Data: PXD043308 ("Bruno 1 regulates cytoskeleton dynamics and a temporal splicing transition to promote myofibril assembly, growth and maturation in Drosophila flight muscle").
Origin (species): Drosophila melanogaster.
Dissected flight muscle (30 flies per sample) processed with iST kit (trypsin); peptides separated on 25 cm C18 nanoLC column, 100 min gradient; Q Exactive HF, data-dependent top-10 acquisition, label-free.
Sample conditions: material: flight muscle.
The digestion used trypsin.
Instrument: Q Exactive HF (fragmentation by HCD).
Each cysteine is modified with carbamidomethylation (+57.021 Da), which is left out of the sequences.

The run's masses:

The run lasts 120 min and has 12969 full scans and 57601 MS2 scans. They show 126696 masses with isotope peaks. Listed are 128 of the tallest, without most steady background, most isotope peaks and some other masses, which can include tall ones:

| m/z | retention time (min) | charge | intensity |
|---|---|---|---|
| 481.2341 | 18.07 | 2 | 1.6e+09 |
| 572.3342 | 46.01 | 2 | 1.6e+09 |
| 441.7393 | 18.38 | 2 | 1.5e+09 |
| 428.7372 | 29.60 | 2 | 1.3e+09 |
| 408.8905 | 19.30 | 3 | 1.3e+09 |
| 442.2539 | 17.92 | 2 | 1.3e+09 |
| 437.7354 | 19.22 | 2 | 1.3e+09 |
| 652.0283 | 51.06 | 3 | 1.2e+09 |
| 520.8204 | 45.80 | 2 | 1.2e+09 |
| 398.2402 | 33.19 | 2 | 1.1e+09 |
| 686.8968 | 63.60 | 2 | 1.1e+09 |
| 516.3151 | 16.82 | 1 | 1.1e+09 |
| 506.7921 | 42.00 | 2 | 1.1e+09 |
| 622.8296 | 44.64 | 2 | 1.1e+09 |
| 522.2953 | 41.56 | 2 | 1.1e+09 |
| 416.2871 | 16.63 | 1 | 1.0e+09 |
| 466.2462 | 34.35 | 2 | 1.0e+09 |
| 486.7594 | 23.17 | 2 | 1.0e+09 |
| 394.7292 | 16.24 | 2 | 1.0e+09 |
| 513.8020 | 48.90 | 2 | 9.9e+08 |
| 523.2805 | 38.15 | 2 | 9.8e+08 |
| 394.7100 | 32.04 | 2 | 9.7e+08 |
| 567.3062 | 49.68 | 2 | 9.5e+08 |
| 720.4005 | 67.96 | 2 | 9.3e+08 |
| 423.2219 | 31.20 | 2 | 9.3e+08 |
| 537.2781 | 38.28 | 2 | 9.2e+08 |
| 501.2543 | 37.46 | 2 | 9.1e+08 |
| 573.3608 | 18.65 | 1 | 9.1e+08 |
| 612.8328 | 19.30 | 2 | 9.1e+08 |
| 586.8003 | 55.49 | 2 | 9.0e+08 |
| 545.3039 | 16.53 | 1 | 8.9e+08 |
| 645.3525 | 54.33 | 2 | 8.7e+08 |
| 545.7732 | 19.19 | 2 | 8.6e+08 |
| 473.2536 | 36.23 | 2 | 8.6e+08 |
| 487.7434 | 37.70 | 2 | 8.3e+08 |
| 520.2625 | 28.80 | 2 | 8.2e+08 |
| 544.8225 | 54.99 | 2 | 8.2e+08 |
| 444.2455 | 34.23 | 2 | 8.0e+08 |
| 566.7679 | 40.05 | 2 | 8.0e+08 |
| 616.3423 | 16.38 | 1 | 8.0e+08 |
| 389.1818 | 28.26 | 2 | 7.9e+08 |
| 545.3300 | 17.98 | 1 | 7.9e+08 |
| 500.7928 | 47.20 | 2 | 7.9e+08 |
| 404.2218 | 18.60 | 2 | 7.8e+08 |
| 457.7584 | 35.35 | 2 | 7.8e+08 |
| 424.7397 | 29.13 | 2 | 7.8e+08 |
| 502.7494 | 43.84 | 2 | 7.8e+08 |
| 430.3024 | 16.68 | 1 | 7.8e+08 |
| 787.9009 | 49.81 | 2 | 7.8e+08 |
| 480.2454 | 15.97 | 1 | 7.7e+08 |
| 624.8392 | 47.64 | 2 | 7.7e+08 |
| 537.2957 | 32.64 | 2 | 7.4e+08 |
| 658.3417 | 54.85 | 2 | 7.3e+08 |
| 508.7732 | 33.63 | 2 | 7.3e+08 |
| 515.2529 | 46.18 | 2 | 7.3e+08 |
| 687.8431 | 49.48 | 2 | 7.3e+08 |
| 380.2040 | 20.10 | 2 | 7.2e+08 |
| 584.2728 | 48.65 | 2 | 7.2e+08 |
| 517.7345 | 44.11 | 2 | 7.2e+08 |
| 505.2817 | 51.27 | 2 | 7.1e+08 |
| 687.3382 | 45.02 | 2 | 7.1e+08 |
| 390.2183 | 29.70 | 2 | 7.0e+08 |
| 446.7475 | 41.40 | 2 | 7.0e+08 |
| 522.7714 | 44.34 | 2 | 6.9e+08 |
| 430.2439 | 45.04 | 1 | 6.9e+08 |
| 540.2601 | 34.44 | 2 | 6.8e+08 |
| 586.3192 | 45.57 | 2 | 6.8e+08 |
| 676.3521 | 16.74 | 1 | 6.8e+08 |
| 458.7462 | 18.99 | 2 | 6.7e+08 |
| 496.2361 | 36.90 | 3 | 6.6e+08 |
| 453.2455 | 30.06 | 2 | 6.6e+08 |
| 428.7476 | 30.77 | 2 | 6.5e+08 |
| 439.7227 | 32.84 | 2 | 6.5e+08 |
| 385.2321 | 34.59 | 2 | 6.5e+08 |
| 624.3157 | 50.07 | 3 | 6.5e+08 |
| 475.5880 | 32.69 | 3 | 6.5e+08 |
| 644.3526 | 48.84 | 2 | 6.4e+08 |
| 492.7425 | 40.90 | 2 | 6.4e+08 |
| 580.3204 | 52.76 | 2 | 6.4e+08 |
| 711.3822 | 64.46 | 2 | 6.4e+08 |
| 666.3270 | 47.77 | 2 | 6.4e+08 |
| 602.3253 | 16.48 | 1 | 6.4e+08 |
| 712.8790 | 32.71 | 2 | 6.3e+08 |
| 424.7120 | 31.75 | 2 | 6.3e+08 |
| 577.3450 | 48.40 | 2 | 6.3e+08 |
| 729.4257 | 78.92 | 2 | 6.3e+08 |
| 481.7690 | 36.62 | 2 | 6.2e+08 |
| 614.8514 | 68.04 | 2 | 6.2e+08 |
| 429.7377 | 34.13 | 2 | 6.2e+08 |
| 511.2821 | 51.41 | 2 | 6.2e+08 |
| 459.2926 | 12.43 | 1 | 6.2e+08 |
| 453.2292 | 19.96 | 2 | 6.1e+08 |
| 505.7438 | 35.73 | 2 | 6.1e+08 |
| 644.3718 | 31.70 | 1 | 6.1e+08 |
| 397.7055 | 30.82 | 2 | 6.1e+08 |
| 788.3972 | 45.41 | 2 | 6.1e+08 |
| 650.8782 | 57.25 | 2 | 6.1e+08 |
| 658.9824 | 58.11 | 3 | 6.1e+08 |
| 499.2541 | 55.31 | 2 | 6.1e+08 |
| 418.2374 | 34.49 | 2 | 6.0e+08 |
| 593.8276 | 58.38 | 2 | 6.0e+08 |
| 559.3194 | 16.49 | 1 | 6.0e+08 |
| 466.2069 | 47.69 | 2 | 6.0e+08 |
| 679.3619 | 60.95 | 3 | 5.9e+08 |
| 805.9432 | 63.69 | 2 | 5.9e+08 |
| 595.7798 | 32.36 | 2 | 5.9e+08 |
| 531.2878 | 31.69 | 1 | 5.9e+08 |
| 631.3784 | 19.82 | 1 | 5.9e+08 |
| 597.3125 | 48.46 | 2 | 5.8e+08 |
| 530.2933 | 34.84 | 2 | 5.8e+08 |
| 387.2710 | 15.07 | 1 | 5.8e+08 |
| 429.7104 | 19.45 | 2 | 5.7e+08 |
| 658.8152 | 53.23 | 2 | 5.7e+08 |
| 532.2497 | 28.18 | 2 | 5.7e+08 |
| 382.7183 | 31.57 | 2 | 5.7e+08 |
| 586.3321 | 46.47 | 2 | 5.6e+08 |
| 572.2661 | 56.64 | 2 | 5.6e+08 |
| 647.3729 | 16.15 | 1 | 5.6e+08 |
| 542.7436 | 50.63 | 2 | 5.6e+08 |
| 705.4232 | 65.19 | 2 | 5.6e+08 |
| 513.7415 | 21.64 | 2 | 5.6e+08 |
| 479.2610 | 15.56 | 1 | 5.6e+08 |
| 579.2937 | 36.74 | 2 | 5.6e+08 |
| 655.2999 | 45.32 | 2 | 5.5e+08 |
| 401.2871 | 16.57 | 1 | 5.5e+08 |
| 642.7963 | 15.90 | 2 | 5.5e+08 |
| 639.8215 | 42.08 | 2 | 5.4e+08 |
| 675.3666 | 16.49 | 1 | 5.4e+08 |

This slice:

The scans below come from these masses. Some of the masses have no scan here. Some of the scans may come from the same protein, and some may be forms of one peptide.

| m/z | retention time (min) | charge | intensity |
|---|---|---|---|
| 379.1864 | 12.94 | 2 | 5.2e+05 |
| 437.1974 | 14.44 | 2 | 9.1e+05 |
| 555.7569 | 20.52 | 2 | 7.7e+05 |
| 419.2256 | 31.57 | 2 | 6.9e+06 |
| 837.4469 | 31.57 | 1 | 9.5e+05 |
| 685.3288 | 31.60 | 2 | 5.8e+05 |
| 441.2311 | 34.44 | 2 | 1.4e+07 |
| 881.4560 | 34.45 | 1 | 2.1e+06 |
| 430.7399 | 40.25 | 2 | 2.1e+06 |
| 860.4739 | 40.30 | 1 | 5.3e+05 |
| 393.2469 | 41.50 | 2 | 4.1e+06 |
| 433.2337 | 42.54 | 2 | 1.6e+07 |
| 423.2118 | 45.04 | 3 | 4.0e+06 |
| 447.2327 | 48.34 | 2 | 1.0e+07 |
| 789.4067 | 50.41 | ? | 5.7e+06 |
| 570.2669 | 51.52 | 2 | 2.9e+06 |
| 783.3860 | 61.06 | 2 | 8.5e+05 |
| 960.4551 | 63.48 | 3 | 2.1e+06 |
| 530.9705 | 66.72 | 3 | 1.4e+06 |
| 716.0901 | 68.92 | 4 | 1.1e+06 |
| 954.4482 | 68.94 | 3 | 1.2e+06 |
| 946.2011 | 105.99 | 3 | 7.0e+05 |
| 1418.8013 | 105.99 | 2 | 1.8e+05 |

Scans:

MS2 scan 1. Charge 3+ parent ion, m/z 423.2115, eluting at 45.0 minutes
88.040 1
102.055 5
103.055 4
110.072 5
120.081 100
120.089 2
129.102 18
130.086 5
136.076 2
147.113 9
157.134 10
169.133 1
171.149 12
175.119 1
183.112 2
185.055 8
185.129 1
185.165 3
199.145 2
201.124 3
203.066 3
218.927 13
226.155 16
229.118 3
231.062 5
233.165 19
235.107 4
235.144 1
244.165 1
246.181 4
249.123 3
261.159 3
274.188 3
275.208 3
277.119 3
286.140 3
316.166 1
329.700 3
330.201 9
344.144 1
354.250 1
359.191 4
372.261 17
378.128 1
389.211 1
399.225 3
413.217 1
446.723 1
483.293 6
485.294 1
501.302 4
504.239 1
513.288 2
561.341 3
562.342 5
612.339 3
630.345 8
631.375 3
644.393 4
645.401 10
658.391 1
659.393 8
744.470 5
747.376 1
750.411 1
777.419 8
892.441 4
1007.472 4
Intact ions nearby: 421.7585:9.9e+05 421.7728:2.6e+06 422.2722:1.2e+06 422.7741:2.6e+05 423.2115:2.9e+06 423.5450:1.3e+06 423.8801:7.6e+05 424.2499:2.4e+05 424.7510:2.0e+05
Best match: FLDDFEEPKK [high, 99%]
Annotated peaks: 88.040 (D immonium), 102.055 (E immonium), 120.081 (F immonium), 129.102 (y1-H2O), 130.086 (y1-NH3), 147.113 (y1), 201.124 (internal LD-CO), 203.066 (internal DD-CO), 226.155 (internal PK), 229.118 (internal LD), 231.062 (internal DD), 233.165 (a2), 249.123 (internal FE-CO), 261.159 (b2), 275.208 (y2), 277.119 (internal FE), 344.144 (internal LDD), 354.250 (y3-H2O), 372.261 (y3), 378.128 (internal DDF), 389.211 (y6++), 446.723 (y7++), 483.293 (y4-H2O), 501.302 (y4), 504.239 (y8++), 612.339 (y5-H2O), 630.345 (y5), 777.419 (y6), 892.441 (y7), 1007.472 (y8)

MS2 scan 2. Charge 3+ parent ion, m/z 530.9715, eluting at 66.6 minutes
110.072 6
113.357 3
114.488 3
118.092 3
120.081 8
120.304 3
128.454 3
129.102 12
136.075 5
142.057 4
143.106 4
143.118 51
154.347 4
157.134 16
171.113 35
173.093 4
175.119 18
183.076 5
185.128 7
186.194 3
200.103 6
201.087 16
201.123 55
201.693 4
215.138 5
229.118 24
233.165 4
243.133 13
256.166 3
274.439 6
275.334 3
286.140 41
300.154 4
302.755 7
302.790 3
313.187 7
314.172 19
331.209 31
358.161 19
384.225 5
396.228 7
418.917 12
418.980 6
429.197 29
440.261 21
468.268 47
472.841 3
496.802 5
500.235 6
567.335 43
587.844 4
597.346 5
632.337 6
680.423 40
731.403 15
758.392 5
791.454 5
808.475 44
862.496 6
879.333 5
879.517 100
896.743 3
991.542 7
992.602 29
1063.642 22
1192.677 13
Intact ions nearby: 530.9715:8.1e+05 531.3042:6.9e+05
Best match: VADIEAIAQLVHGVR [high, 99%]
Annotated peaks: 110.072 (H immonium), 143.118 (a2), 157.134 (internal AI-CO), 171.113 (b2), 173.093 (internal EA-CO), 175.119 (y1), 183.076 (internal EA-H2O), 185.128 (internal AI), 200.103 (internal AQ), 201.087 (internal EA), 201.123 (internal DI-CO), 215.138 (internal IE-CO), 229.118 (internal DI), 243.133 (internal IE), 256.166 (internal AIA), 286.140 (b3), 300.154 (internal ADI), 313.187 (internal IAQ), 314.172 (internal IEA), 331.209 (y3), 358.161 (internal DIE), 384.225 (internal AIAQ), 396.228 (y7-NH3++), 429.197 (internal ADIE), 440.261 (y8++), 468.268 (y4), 496.802 (y9++), 567.335 (y5), 587.844 (y11-H2O++), 680.423 (y6), 791.454 (y7-NH3), 808.475 (y7), 862.496 (y8-NH3), 879.517 (y8), 992.602 (y9), 1063.642 (y10), 1192.677 (y11)

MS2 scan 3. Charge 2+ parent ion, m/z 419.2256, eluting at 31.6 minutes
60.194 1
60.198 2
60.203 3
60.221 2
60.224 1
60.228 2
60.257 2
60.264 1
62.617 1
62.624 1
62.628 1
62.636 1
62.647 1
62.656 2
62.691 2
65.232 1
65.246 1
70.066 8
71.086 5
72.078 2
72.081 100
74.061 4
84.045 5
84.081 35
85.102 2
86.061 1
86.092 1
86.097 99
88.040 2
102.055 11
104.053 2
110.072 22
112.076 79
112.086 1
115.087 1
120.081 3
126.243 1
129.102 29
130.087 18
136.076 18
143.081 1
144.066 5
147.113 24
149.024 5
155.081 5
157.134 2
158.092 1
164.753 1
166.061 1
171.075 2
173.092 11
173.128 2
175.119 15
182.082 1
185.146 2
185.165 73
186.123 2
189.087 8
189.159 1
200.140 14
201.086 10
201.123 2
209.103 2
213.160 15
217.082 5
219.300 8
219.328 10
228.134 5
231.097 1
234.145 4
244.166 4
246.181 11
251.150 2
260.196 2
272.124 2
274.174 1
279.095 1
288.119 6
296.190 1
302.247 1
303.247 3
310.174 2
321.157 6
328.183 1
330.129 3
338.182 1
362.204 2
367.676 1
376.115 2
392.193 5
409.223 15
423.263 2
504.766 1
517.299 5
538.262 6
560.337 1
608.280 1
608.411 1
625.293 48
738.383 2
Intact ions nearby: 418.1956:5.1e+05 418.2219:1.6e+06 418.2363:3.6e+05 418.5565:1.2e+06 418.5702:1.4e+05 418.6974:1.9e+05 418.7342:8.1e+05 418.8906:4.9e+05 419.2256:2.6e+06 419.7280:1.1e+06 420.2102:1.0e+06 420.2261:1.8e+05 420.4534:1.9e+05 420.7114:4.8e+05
Best match: VLSEAYR [high, 99%]
Annotated peaks: 72.081 (V immonium), 84.045 (E-H2O immonium), 86.097 (L/I immonium), 102.055 (E immonium), 112.086 (R-NH3 immonium), 136.076 (Y immonium), 158.092 (y1-NH3), 173.092 (internal EA-CO), 173.128 (internal LS-CO), 175.119 (y1), 185.165 (a2), 189.087 (internal SE-CO), 201.086 (internal EA), 201.123 (internal LS), 213.160 (b2), 217.082 (internal SE), 288.119 (internal SEA), 321.157 (y2-NH3), 338.182 (y2), 392.193 (y3-NH3), 409.223 (y3), 538.262 (y4), 625.293 (y5), 738.383 (y6)

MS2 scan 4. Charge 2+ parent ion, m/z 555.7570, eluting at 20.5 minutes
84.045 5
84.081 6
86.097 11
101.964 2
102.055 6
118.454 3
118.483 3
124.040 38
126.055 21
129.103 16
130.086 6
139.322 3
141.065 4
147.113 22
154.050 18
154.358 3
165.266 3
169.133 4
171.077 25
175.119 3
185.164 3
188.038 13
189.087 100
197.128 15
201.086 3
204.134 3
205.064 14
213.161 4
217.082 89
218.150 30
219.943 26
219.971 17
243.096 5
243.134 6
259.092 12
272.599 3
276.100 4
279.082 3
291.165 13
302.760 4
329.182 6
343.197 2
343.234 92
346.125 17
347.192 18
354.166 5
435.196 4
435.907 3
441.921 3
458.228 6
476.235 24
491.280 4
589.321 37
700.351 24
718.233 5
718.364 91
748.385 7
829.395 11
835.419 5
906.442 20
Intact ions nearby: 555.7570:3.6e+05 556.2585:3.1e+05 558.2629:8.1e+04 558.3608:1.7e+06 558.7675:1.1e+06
Best match: GM(+15.99)ASGAESISGK [fairly high, 90%]
Annotated peaks: 84.045 (E-H2O immonium), 84.081 (K-NH3 immonium), 86.097 (L/I immonium), 102.055 (E immonium), 129.103 (y1-H2O), 130.086 (y1-NH3), 141.065 (b2-CH4SO), 147.113 (y1), 204.134 (y2), 205.064 (b2), 276.100 (b3), 291.165 (y3), 491.280 (y5), 748.385 (y8), 835.419 (y9), 906.442 (y10)

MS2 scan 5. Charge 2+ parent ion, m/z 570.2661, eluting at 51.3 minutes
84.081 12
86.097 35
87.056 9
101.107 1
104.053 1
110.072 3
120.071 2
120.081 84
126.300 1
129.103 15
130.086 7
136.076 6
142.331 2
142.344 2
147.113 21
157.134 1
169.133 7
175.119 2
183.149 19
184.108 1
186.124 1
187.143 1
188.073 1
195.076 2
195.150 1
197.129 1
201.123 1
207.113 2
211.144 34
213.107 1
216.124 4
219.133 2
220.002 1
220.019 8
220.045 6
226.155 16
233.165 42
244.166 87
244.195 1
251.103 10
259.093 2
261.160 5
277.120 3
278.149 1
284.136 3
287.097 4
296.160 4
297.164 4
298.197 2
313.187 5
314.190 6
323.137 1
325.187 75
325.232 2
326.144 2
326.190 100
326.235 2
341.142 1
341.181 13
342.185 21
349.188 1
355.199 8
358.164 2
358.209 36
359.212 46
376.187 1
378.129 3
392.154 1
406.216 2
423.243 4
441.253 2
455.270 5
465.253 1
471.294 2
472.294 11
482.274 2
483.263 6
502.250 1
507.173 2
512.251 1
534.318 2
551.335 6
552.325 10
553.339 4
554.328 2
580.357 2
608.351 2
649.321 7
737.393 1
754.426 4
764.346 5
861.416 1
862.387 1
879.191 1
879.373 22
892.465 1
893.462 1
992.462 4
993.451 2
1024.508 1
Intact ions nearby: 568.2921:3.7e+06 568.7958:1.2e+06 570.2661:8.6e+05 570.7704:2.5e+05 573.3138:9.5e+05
Against scan 1, the neutral mass is about 128.10 Da lighter. Recurring here: scan 1's b2 and y1. Moved by the same mass: that scan's y3 to 244.166 (y2 here), y5 to 502.250 (y4 here), y6 to 649.321 (y5 here), y7 to 764.346 (y6 here), y8 to 879.373 (y7 here).
Best match: FLDDFEEPK [high, 99%]
Annotated peaks: 84.081 (K-NH3 immonium), 86.097 (L/I immonium), 101.107 (K immonium), 120.081 (F immonium), 129.103 (y1-H2O), 130.086 (y1-NH3), 147.113 (y1), 226.155 (y2-H2O), 233.165 (a2), 244.166 (y2), 261.160 (b2), 355.199 (y3-H2O), 376.187 (b3), 378.129 (internal DDF), 502.250 (y4), 507.173 (internal DDFE), 649.321 (y5), 764.346 (y6), 879.373 (y7), 992.462 (y8)

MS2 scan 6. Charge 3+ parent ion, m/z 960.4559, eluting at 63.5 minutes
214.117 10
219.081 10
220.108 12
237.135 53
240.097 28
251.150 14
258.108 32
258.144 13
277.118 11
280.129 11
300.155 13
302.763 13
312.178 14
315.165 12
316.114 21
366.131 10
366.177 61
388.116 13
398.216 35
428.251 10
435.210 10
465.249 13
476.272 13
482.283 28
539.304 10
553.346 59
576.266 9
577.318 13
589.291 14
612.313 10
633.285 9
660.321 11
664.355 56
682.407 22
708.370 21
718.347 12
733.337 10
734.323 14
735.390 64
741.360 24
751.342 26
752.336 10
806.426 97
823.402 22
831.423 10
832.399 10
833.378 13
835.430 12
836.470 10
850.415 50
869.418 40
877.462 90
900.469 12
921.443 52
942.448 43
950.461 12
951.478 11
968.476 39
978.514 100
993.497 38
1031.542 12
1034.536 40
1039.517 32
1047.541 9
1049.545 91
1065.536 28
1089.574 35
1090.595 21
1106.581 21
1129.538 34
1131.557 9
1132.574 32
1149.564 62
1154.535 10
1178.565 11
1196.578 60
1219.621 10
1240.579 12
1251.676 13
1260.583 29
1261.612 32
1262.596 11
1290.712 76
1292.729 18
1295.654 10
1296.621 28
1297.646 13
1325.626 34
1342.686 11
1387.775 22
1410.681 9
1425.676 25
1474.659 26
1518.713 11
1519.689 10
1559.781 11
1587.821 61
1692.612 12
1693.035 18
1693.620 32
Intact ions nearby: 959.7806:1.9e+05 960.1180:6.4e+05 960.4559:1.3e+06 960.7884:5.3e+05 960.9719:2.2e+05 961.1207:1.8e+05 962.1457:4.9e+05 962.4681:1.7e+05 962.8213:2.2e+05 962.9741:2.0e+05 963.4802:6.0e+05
Best match: VHEVFEQVANSYDVMNDAM(+15.99)SLGIHR as its M+2 isotope [fairly high, 95%]
Annotated peaks: 237.135 (b2), 312.178 (y2), 366.177 (b3), 435.210 (b7++), 465.249 (b4), 482.283 (y4), 612.313 (b5), 682.407 (y6), 741.360 (b6), 751.342 (b13-NH3++), 836.470 (y8-CH4SO), 869.418 (b7), 900.469 (y8), 950.461 (b8-H2O), 968.476 (b8), 1039.517 (b9), 1065.536 (y10-CH4SO), 1129.538 (y10), 1196.578 (y11-CH4SO), 1240.579 (b11), 1260.583 (y11), 1295.654 (y12-CH4SO), 1410.681 (y13-CH4SO), 1474.659 (y13), 1518.713 (b13)

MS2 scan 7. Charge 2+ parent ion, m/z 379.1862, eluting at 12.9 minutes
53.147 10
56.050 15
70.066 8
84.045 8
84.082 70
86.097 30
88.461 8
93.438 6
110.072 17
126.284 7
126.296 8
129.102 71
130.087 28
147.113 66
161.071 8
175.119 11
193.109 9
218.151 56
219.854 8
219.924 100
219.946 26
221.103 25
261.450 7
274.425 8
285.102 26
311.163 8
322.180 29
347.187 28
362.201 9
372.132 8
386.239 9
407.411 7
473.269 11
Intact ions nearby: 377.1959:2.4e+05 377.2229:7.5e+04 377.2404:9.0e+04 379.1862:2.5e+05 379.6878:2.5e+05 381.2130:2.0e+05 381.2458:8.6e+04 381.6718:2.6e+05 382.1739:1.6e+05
Best match: M(+15.99)HSPAAK [high, 98%]
Annotated peaks: 70.066 (P immonium), 84.082 (K-NH3 immonium), 110.072 (H immonium), 129.102 (y1-H2O), 130.087 (y1-NH3), 147.113 (y1), 218.151 (y2), 221.103 (b2-CH4SO), 285.102 (b2), 347.187 (precursor-CH4SO++), 372.132 (b3), 386.239 (y4), 473.269 (y5)

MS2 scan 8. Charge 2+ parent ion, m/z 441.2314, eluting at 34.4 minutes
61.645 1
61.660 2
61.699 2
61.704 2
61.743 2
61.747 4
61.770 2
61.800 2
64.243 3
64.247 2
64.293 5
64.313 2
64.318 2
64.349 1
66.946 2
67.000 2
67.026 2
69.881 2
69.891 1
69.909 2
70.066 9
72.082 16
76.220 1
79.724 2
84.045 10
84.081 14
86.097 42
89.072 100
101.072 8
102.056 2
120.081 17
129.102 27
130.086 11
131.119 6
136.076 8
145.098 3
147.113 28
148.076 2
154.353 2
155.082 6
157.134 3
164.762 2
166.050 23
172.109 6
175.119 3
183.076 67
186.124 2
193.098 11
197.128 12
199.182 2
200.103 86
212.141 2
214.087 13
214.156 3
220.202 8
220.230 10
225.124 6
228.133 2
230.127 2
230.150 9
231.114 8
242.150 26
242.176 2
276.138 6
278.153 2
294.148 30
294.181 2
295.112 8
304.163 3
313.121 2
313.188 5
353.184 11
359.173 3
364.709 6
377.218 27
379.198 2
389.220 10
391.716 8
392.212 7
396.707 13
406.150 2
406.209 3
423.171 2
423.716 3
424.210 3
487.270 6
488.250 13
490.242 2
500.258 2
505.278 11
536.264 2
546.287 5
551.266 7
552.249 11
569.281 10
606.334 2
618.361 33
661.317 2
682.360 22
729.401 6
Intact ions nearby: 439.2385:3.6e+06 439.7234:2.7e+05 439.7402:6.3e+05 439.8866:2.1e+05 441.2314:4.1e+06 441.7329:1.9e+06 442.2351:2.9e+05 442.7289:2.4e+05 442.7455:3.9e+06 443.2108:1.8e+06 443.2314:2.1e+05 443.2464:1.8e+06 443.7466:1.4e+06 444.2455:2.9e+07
Best match: AQLQFM(+15.99)K [fairly high, 85%]; other [very low, 15%]
Annotated peaks: 84.045 (Q-NH3 immonium), 84.081 (K-NH3 immonium), 86.097 (L/I immonium), 101.072 (Q immonium), 120.081 (F immonium), 129.102 (y1-H2O), 130.086 (y1-NH3), 147.113 (y1), 172.109 (a2), 183.076 (b2-NH3), 200.103 (b2), 230.150 (y2-CH4SO), 276.138 (y2-H2O), 294.148 (y2), 313.188 (b3), 377.218 (y3-CH4SO), 389.220 (internal LQF), 423.171 (internal QFM(+15.99)), 505.278 (y4-CH4SO), 551.266 (y4-H2O), 552.249 (y4-NH3), 569.281 (y4), 618.361 (y5-CH4SO), 682.360 (y5)

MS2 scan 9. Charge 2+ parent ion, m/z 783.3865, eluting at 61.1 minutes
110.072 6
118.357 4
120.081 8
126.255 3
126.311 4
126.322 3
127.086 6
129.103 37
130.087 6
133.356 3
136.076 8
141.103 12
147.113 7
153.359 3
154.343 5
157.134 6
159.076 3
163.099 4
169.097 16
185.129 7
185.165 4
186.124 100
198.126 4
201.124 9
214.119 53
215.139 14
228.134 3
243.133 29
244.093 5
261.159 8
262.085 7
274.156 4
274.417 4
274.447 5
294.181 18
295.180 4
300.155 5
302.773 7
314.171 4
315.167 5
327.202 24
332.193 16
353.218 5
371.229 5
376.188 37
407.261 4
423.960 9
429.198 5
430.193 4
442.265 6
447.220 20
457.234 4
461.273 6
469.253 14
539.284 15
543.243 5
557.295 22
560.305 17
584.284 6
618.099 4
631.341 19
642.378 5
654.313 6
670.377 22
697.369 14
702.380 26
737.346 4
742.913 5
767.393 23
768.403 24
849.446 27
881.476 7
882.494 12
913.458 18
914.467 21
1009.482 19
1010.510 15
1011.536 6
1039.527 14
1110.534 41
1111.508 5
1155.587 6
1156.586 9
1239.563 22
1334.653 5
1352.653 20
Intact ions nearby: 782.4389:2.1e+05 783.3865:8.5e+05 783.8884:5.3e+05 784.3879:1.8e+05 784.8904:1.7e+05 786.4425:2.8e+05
Best match: NVLETCFAALDNAK [high, 99%]
Annotated peaks: 120.081 (F immonium), 129.103 (y1-H2O), 130.087 (y1-NH3), 147.113 (y1), 157.134 (internal AL-CO), 185.129 (internal AL), 186.124 (a2), 201.124 (y2-NH3), 214.119 (b2), 215.139 (internal LE-CO), 243.133 (internal LE), 262.085 (internal TC), 300.155 (internal ALD), 315.167 (y3-NH3), 327.202 (b3), 332.193 (y3), 430.193 (y4-NH3), 447.220 (y4), 539.284 (b5-H2O), 557.295 (b5), 560.305 (y5), 631.341 (y6), 702.380 (y7), 849.446 (y8), 1009.482 (y9), 1110.534 (y10), 1239.563 (y11), 1334.653 (y12-H2O), 1352.653 (y12)

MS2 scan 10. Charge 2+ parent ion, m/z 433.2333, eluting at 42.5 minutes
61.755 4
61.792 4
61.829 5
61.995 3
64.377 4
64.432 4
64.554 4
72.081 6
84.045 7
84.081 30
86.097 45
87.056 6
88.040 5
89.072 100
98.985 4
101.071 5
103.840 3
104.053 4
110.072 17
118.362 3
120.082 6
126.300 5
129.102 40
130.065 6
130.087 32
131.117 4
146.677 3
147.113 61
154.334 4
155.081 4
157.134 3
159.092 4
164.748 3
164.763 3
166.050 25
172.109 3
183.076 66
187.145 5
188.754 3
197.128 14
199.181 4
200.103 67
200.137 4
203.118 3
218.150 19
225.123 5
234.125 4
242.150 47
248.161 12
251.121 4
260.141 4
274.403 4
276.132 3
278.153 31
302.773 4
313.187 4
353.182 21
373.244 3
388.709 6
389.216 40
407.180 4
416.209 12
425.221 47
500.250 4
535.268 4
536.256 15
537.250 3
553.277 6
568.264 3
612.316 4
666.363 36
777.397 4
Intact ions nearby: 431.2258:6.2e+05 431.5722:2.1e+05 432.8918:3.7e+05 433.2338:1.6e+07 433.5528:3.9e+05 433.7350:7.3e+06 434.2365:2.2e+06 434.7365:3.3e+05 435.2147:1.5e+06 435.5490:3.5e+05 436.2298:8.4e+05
Relative to scan 8, this peptide measures about 16.00 Da lighter. Shared peaks include that scan's b2, b3 and y1. Moved by the same mass: scan 8's y2 to 278.153, y4 to 553.277, y5 to 666.363.
Best match: AQLQFMK [high, 99%]
Annotated peaks: 84.045 (Q-NH3 immonium), 84.081 (K-NH3 immonium), 86.097 (L/I immonium), 101.071 (Q immonium), 104.053 (M immonium), 120.082 (F immonium), 129.102 (y1-H2O), 130.087 (y1-NH3), 147.113 (y1), 172.109 (a2), 183.076 (b2-NH3), 200.103 (b2), 242.150 (internal QL), 260.141 (y2-H2O), 276.132 (internal QF), 278.153 (y2), 313.187 (b3), 389.216 (internal LQF), 425.221 (y3), 535.268 (y4-H2O), 536.256 (y4-NH3), 553.277 (y4), 666.363 (y5), 777.397 (y6-NH3)

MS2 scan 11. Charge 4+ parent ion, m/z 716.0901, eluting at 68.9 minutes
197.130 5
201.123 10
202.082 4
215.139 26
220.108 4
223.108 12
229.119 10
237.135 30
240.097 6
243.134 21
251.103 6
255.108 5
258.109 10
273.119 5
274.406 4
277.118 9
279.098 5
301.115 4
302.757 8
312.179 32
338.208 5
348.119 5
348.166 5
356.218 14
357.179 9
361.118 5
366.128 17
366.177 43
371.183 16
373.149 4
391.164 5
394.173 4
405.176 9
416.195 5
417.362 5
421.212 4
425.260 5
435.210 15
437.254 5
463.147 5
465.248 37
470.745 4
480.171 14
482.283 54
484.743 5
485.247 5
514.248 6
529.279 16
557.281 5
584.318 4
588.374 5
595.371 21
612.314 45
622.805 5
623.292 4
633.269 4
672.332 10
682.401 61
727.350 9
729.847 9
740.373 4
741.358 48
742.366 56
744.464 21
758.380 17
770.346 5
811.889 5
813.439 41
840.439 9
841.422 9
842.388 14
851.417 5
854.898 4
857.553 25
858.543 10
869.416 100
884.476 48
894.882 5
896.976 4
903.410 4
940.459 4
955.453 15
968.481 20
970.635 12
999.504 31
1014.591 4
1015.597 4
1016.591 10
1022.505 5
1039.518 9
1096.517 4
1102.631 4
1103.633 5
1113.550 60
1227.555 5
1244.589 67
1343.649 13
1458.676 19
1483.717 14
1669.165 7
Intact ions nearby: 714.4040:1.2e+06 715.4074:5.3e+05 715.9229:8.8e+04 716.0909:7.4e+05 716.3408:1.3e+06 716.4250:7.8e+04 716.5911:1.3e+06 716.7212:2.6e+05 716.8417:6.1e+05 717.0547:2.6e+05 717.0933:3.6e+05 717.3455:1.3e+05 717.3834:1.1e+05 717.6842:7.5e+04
Best match: VHEVFEQVANSYDVMNDAMSLGIHR [high, 99%]
Annotated peaks: 201.123 (internal SL), 202.082 (internal NS), 223.108 (internal SY-CO), 229.119 (internal EV), 237.135 (b2), 240.097 (internal EQ-H2O), 251.103 (internal SY), 255.108 (internal ANS-H2O), 258.109 (internal EQ), 273.119 (internal ANS), 277.118 (internal FE), 279.098 (internal YD), 301.115 (internal NDA), 312.179 (y2), 348.119 (internal SYD-H2O), 348.166 (b3-H2O), 357.179 (internal EQV), 361.118 (internal MND), 366.128 (internal SYD), 366.177 (b3), 371.183 (b6++), 405.176 (internal FEQ), 425.260 (y3), 435.210 (b7++), 437.254 (a4), 465.248 (b4), 480.171 (internal NSYD), 482.283 (y4), 484.743 (b8++), 485.247 (b8++ 13C), 557.281 (y10++), 584.318 (a5), 595.371 (y5), 612.314 (b5), 622.805 (y11++), 672.332 (y12++), 682.401 (y6), 729.847 (y13++), 741.358 (b6), 813.439 (y7), 841.422 (a7), 854.898 (y15++), 869.416 (b7), 884.476 (y8), 903.410 (y16-NH3++), 968.481 (b8), 999.504 (y9), 1022.505 (b9-NH3), 1039.518 (b9), 1096.517 (y10-NH3), 1113.550 (y10), 1227.555 (y11-NH3), 1244.589 (y11), 1343.649 (y12), 1458.676 (y13)

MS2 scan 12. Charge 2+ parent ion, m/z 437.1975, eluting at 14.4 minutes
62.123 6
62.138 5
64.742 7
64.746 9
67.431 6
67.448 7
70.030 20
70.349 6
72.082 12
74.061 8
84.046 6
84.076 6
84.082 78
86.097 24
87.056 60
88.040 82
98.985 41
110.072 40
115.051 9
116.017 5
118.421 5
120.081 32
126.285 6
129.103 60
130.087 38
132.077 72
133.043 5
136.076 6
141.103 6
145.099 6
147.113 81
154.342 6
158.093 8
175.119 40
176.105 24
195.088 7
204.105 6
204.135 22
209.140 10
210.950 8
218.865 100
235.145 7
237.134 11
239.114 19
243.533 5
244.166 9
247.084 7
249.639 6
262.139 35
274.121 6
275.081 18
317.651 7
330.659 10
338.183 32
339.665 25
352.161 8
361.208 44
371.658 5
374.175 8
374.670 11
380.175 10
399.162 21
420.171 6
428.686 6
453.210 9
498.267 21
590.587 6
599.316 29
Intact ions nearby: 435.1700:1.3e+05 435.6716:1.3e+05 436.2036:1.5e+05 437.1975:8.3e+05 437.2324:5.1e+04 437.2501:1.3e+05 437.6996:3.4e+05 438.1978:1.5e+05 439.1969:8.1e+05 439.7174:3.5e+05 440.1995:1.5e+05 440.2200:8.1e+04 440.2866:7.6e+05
Best match: NCTHVDK [high, 99%]
Annotated peaks: 72.082 (V immonium), 74.061 (T immonium), 84.082 (K-NH3 immonium), 87.056 (a1), 88.040 (D immonium), 110.072 (H immonium), 129.103 (y1-H2O), 130.087 (y1-NH3), 133.043 (C(cam) immonium), 147.113 (y1), 247.084 (a2), 249.639 (y4++), 262.139 (y2), 275.081 (b2), 338.183 (internal THV), 352.161 (internal HVD), 361.208 (y3), 380.175 (y6++), 428.686 (precursor-NH3++), 453.210 (internal THVD), 498.267 (y4), 599.316 (y5)

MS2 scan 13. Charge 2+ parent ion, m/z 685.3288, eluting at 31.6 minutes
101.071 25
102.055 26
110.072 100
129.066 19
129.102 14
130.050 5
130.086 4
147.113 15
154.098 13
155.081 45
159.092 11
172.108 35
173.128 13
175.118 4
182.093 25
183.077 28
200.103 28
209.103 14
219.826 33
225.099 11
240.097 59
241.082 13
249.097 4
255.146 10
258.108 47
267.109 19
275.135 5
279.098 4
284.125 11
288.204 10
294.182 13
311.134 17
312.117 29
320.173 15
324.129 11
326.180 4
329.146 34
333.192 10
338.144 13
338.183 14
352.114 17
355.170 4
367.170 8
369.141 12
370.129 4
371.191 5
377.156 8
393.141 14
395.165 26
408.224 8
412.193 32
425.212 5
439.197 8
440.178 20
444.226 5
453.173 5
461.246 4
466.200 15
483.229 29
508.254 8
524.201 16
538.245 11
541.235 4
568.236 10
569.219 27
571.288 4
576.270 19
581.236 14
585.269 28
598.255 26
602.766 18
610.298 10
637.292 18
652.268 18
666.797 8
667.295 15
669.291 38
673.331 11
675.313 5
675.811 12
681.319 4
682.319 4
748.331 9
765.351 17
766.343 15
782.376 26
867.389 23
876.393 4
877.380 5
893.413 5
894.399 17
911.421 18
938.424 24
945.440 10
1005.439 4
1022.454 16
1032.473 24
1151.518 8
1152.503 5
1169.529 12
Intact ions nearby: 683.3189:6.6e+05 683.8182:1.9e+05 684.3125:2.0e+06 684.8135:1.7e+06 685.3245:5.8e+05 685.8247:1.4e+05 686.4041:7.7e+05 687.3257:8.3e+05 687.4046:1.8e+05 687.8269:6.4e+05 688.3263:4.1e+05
Best match: SIHSGQSPDQWK [high, 99%]
Annotated peaks: 101.071 (Q immonium), 110.072 (H immonium), 129.102 (y1-H2O), 130.086 (y1-NH3), 147.113 (y1), 159.092 (W immonium), 173.128 (a2), 320.173 (b3-H2O), 333.192 (y2), 338.183 (b3), 425.212 (b4), 444.226 (y3-NH3), 461.246 (y3), 576.270 (y4), 585.269 (y10++), 610.298 (b6), 673.331 (y5), 945.440 (y8), 1032.473 (y9), 1151.518 (y10-H2O), 1152.503 (y10-NH3), 1169.529 (y10)

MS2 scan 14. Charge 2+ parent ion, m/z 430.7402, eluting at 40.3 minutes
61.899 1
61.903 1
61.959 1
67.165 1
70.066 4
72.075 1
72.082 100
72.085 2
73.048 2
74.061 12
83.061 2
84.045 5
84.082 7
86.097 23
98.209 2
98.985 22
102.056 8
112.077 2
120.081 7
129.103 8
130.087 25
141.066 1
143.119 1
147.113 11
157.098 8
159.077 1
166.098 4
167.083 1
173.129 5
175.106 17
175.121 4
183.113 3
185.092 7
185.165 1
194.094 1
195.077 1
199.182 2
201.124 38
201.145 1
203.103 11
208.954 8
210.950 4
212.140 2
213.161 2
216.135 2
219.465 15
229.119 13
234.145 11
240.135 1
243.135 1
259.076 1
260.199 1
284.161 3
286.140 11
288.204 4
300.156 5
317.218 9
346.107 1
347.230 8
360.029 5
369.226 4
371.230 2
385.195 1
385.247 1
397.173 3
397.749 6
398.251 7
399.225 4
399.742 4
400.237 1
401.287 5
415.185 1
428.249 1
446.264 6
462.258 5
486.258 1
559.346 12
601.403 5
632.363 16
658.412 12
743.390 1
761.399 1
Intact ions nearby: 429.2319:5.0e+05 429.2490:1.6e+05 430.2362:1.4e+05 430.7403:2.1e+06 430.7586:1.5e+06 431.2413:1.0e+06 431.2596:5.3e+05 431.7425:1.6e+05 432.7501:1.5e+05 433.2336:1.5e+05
Best match: VEGLDLSK [fairly high, 90%]
Annotated peaks: 72.082 (V immonium), 84.045 (E-H2O immonium), 84.082 (K-NH3 immonium), 86.097 (L/I immonium), 102.056 (E immonium), 129.103 (y1-H2O), 130.087 (y1-NH3), 147.113 (y1), 201.124 (a2), 216.135 (y2-H2O), 229.119 (b2), 234.145 (y2), 286.140 (b3), 300.156 (internal EGL), 347.230 (y3), 371.230 (a4), 399.225 (b4), 415.185 (internal EGLD), 462.258 (y4), 632.363 (y6), 743.390 (y7-H2O), 761.399 (y7)
Probable second peptide in the scan: TTVLEGIK (2+, m/z 430.76): 203.103 (b2), 260.199 (y2), 317.218 (y3), 446.264 (y4), 559.346 (y5), 658.412 (y6)

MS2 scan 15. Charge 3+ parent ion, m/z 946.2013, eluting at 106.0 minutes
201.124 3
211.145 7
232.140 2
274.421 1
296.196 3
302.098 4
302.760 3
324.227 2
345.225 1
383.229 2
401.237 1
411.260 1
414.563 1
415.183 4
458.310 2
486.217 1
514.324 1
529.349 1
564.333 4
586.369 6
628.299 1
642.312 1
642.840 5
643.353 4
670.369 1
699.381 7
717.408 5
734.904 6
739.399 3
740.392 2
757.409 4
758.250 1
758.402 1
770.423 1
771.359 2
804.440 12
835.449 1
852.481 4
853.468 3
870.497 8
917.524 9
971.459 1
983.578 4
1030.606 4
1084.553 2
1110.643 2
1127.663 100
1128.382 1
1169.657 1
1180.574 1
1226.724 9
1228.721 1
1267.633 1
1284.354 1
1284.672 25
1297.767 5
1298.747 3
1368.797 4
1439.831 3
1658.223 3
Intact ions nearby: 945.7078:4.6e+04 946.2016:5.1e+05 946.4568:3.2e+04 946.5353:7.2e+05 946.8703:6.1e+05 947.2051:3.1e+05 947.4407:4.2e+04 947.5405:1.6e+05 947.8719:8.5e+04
Best match: ISLSLENIIDADIAAAVPLISMGALLGR [high, 99%]
Annotated peaks: 201.124 (b2), 211.145 (internal PL), 232.140 (y2), 296.196 (b3-H2O), 302.098 (internal DAD), 324.227 (internal PLI), 345.225 (y3), 383.229 (b4-H2O), 401.237 (b4), 411.260 (internal PLIS), 415.183 (internal IDAD), 458.310 (y4), 514.324 (b5), 529.349 (y5), 564.333 (y11++), 586.369 (y6), 717.408 (y7), 739.399 (b7-H2O), 740.392 (b7-NH3), 757.409 (b7), 804.440 (y8), 852.481 (b8-H2O), 853.468 (b8-NH3), 870.497 (b8), 917.524 (y9), 983.578 (b9), 1030.606 (y10), 1110.643 (y11-NH3), 1127.663 (y11), 1226.724 (y12), 1267.633 (b12-NH3), 1284.672 (b12), 1297.767 (y13), 1368.797 (y14), 1439.831 (y15)

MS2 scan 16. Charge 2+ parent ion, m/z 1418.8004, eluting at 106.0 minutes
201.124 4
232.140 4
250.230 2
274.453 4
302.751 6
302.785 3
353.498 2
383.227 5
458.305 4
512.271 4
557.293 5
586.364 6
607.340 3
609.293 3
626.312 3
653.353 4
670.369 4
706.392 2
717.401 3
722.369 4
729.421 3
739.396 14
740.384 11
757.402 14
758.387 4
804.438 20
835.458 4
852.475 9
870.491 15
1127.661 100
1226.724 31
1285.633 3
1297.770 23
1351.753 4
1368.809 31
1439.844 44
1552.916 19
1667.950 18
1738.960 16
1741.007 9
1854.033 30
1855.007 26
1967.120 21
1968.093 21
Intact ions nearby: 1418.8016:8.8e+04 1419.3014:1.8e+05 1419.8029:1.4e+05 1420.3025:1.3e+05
Same neutral mass as scan 15, in a different charge state and at about the same time. The peaks in common include that scan's y6, y7, y8, y11, y12, y13, y14 and y15.
Best match: ISLSLENIIDADIAAAVPLISMGALLGR [high, 98%]
Annotated peaks: 201.124 (b2), 232.140 (y2), 383.227 (b4-H2O), 458.305 (y4), 586.364 (y6), 717.401 (y7), 739.396 (b7-H2O), 740.384 (b7-NH3), 757.402 (b7), 804.438 (y8), 852.475 (b8-H2O), 870.491 (b8), 1127.661 (y11), 1226.724 (y12), 1297.770 (y13), 1351.753 (y14-NH3), 1368.809 (y14), 1439.844 (y15), 1552.916 (y16), 1667.950 (y17), 1738.960 (y18), 1854.033 (y19), 1967.120 (y20)

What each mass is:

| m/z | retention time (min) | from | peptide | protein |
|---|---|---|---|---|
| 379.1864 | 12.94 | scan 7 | M(+15.99)HSPAAK | Rh50 |
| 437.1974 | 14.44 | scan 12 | NCTHVDK | Coq5 |
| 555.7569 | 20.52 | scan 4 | GM(+15.99)ASGAESISGK | Coq5 |
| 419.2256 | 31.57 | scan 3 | VLSEAYR | Coq5 |
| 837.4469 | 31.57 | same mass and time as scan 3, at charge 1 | VLSEAYR | Coq5 |
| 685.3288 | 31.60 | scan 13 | SIHSGQSPDQWK | Cth |
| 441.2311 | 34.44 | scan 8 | AQLQFM(+15.99)K | Ccdc56 |
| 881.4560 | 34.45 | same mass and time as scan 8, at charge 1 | AQLQFM(+15.99)K | Ccdc56 |
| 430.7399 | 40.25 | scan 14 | VEGLDLSK | - |
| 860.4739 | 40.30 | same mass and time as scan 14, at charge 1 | VEGLDLSK | - |
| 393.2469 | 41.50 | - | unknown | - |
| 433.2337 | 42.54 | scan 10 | AQLQFMK | Ccdc56 |
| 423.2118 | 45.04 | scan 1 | FLDDFEEPKK | Ccdc56 |
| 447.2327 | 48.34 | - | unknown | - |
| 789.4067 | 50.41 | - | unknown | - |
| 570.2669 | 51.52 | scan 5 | FLDDFEEPK | Ccdc56 |
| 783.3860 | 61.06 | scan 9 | NVLETCFAALDNAK | Cth |
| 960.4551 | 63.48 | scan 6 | VHEVFEQVANSYDVMNDAM(+15.99)SLGIHR as its M+2 isotope | Coq5 |
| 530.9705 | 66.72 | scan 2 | VADIEAIAQLVHGVR | Cth |
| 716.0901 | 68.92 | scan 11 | VHEVFEQVANSYDVMNDAMSLGIHR | Coq5 |
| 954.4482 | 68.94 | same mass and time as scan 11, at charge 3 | VHEVFEQVANSYDVMNDAMSLGIHR | Coq5 |
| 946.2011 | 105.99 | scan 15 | ISLSLENIIDADIAAAVPLISMGALLGR | Rh50 |
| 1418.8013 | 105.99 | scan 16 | ISLSLENIIDADIAAAVPLISMGALLGR | Rh50 |

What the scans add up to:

- Scans 1, 5, 8 and 10: 3 peptides of Cytochrome c oxidase assembly factor 3, mitochondrial (Ccdc56, P0DKM0). These scans cover residues 22-28 and 75-84 of its 87 residues.
- Scans 2, 9 and 13: 3 peptides of cystathionine gamma-lyase (Cth, O97121). These scans cover residues 14-25, 61-74 and 158-172 of its 393 residues.
- Scans 3, 4, 6, 11 and 12: 4 peptides of 2-methoxy-6-polyprenyl-1,4-benzoquinol methylase, mitochondrial (Coq5, Q9VYF8). These scans cover residues 31-42, 62-86 and 195-208 of its 301 residues.
- Scans 7, 15 and 16: 2 peptides of Rh50, isoform D (Rh50, A0A6M3Q9I2). These scans cover residues 1-7 and 112-139 of its 501 residues.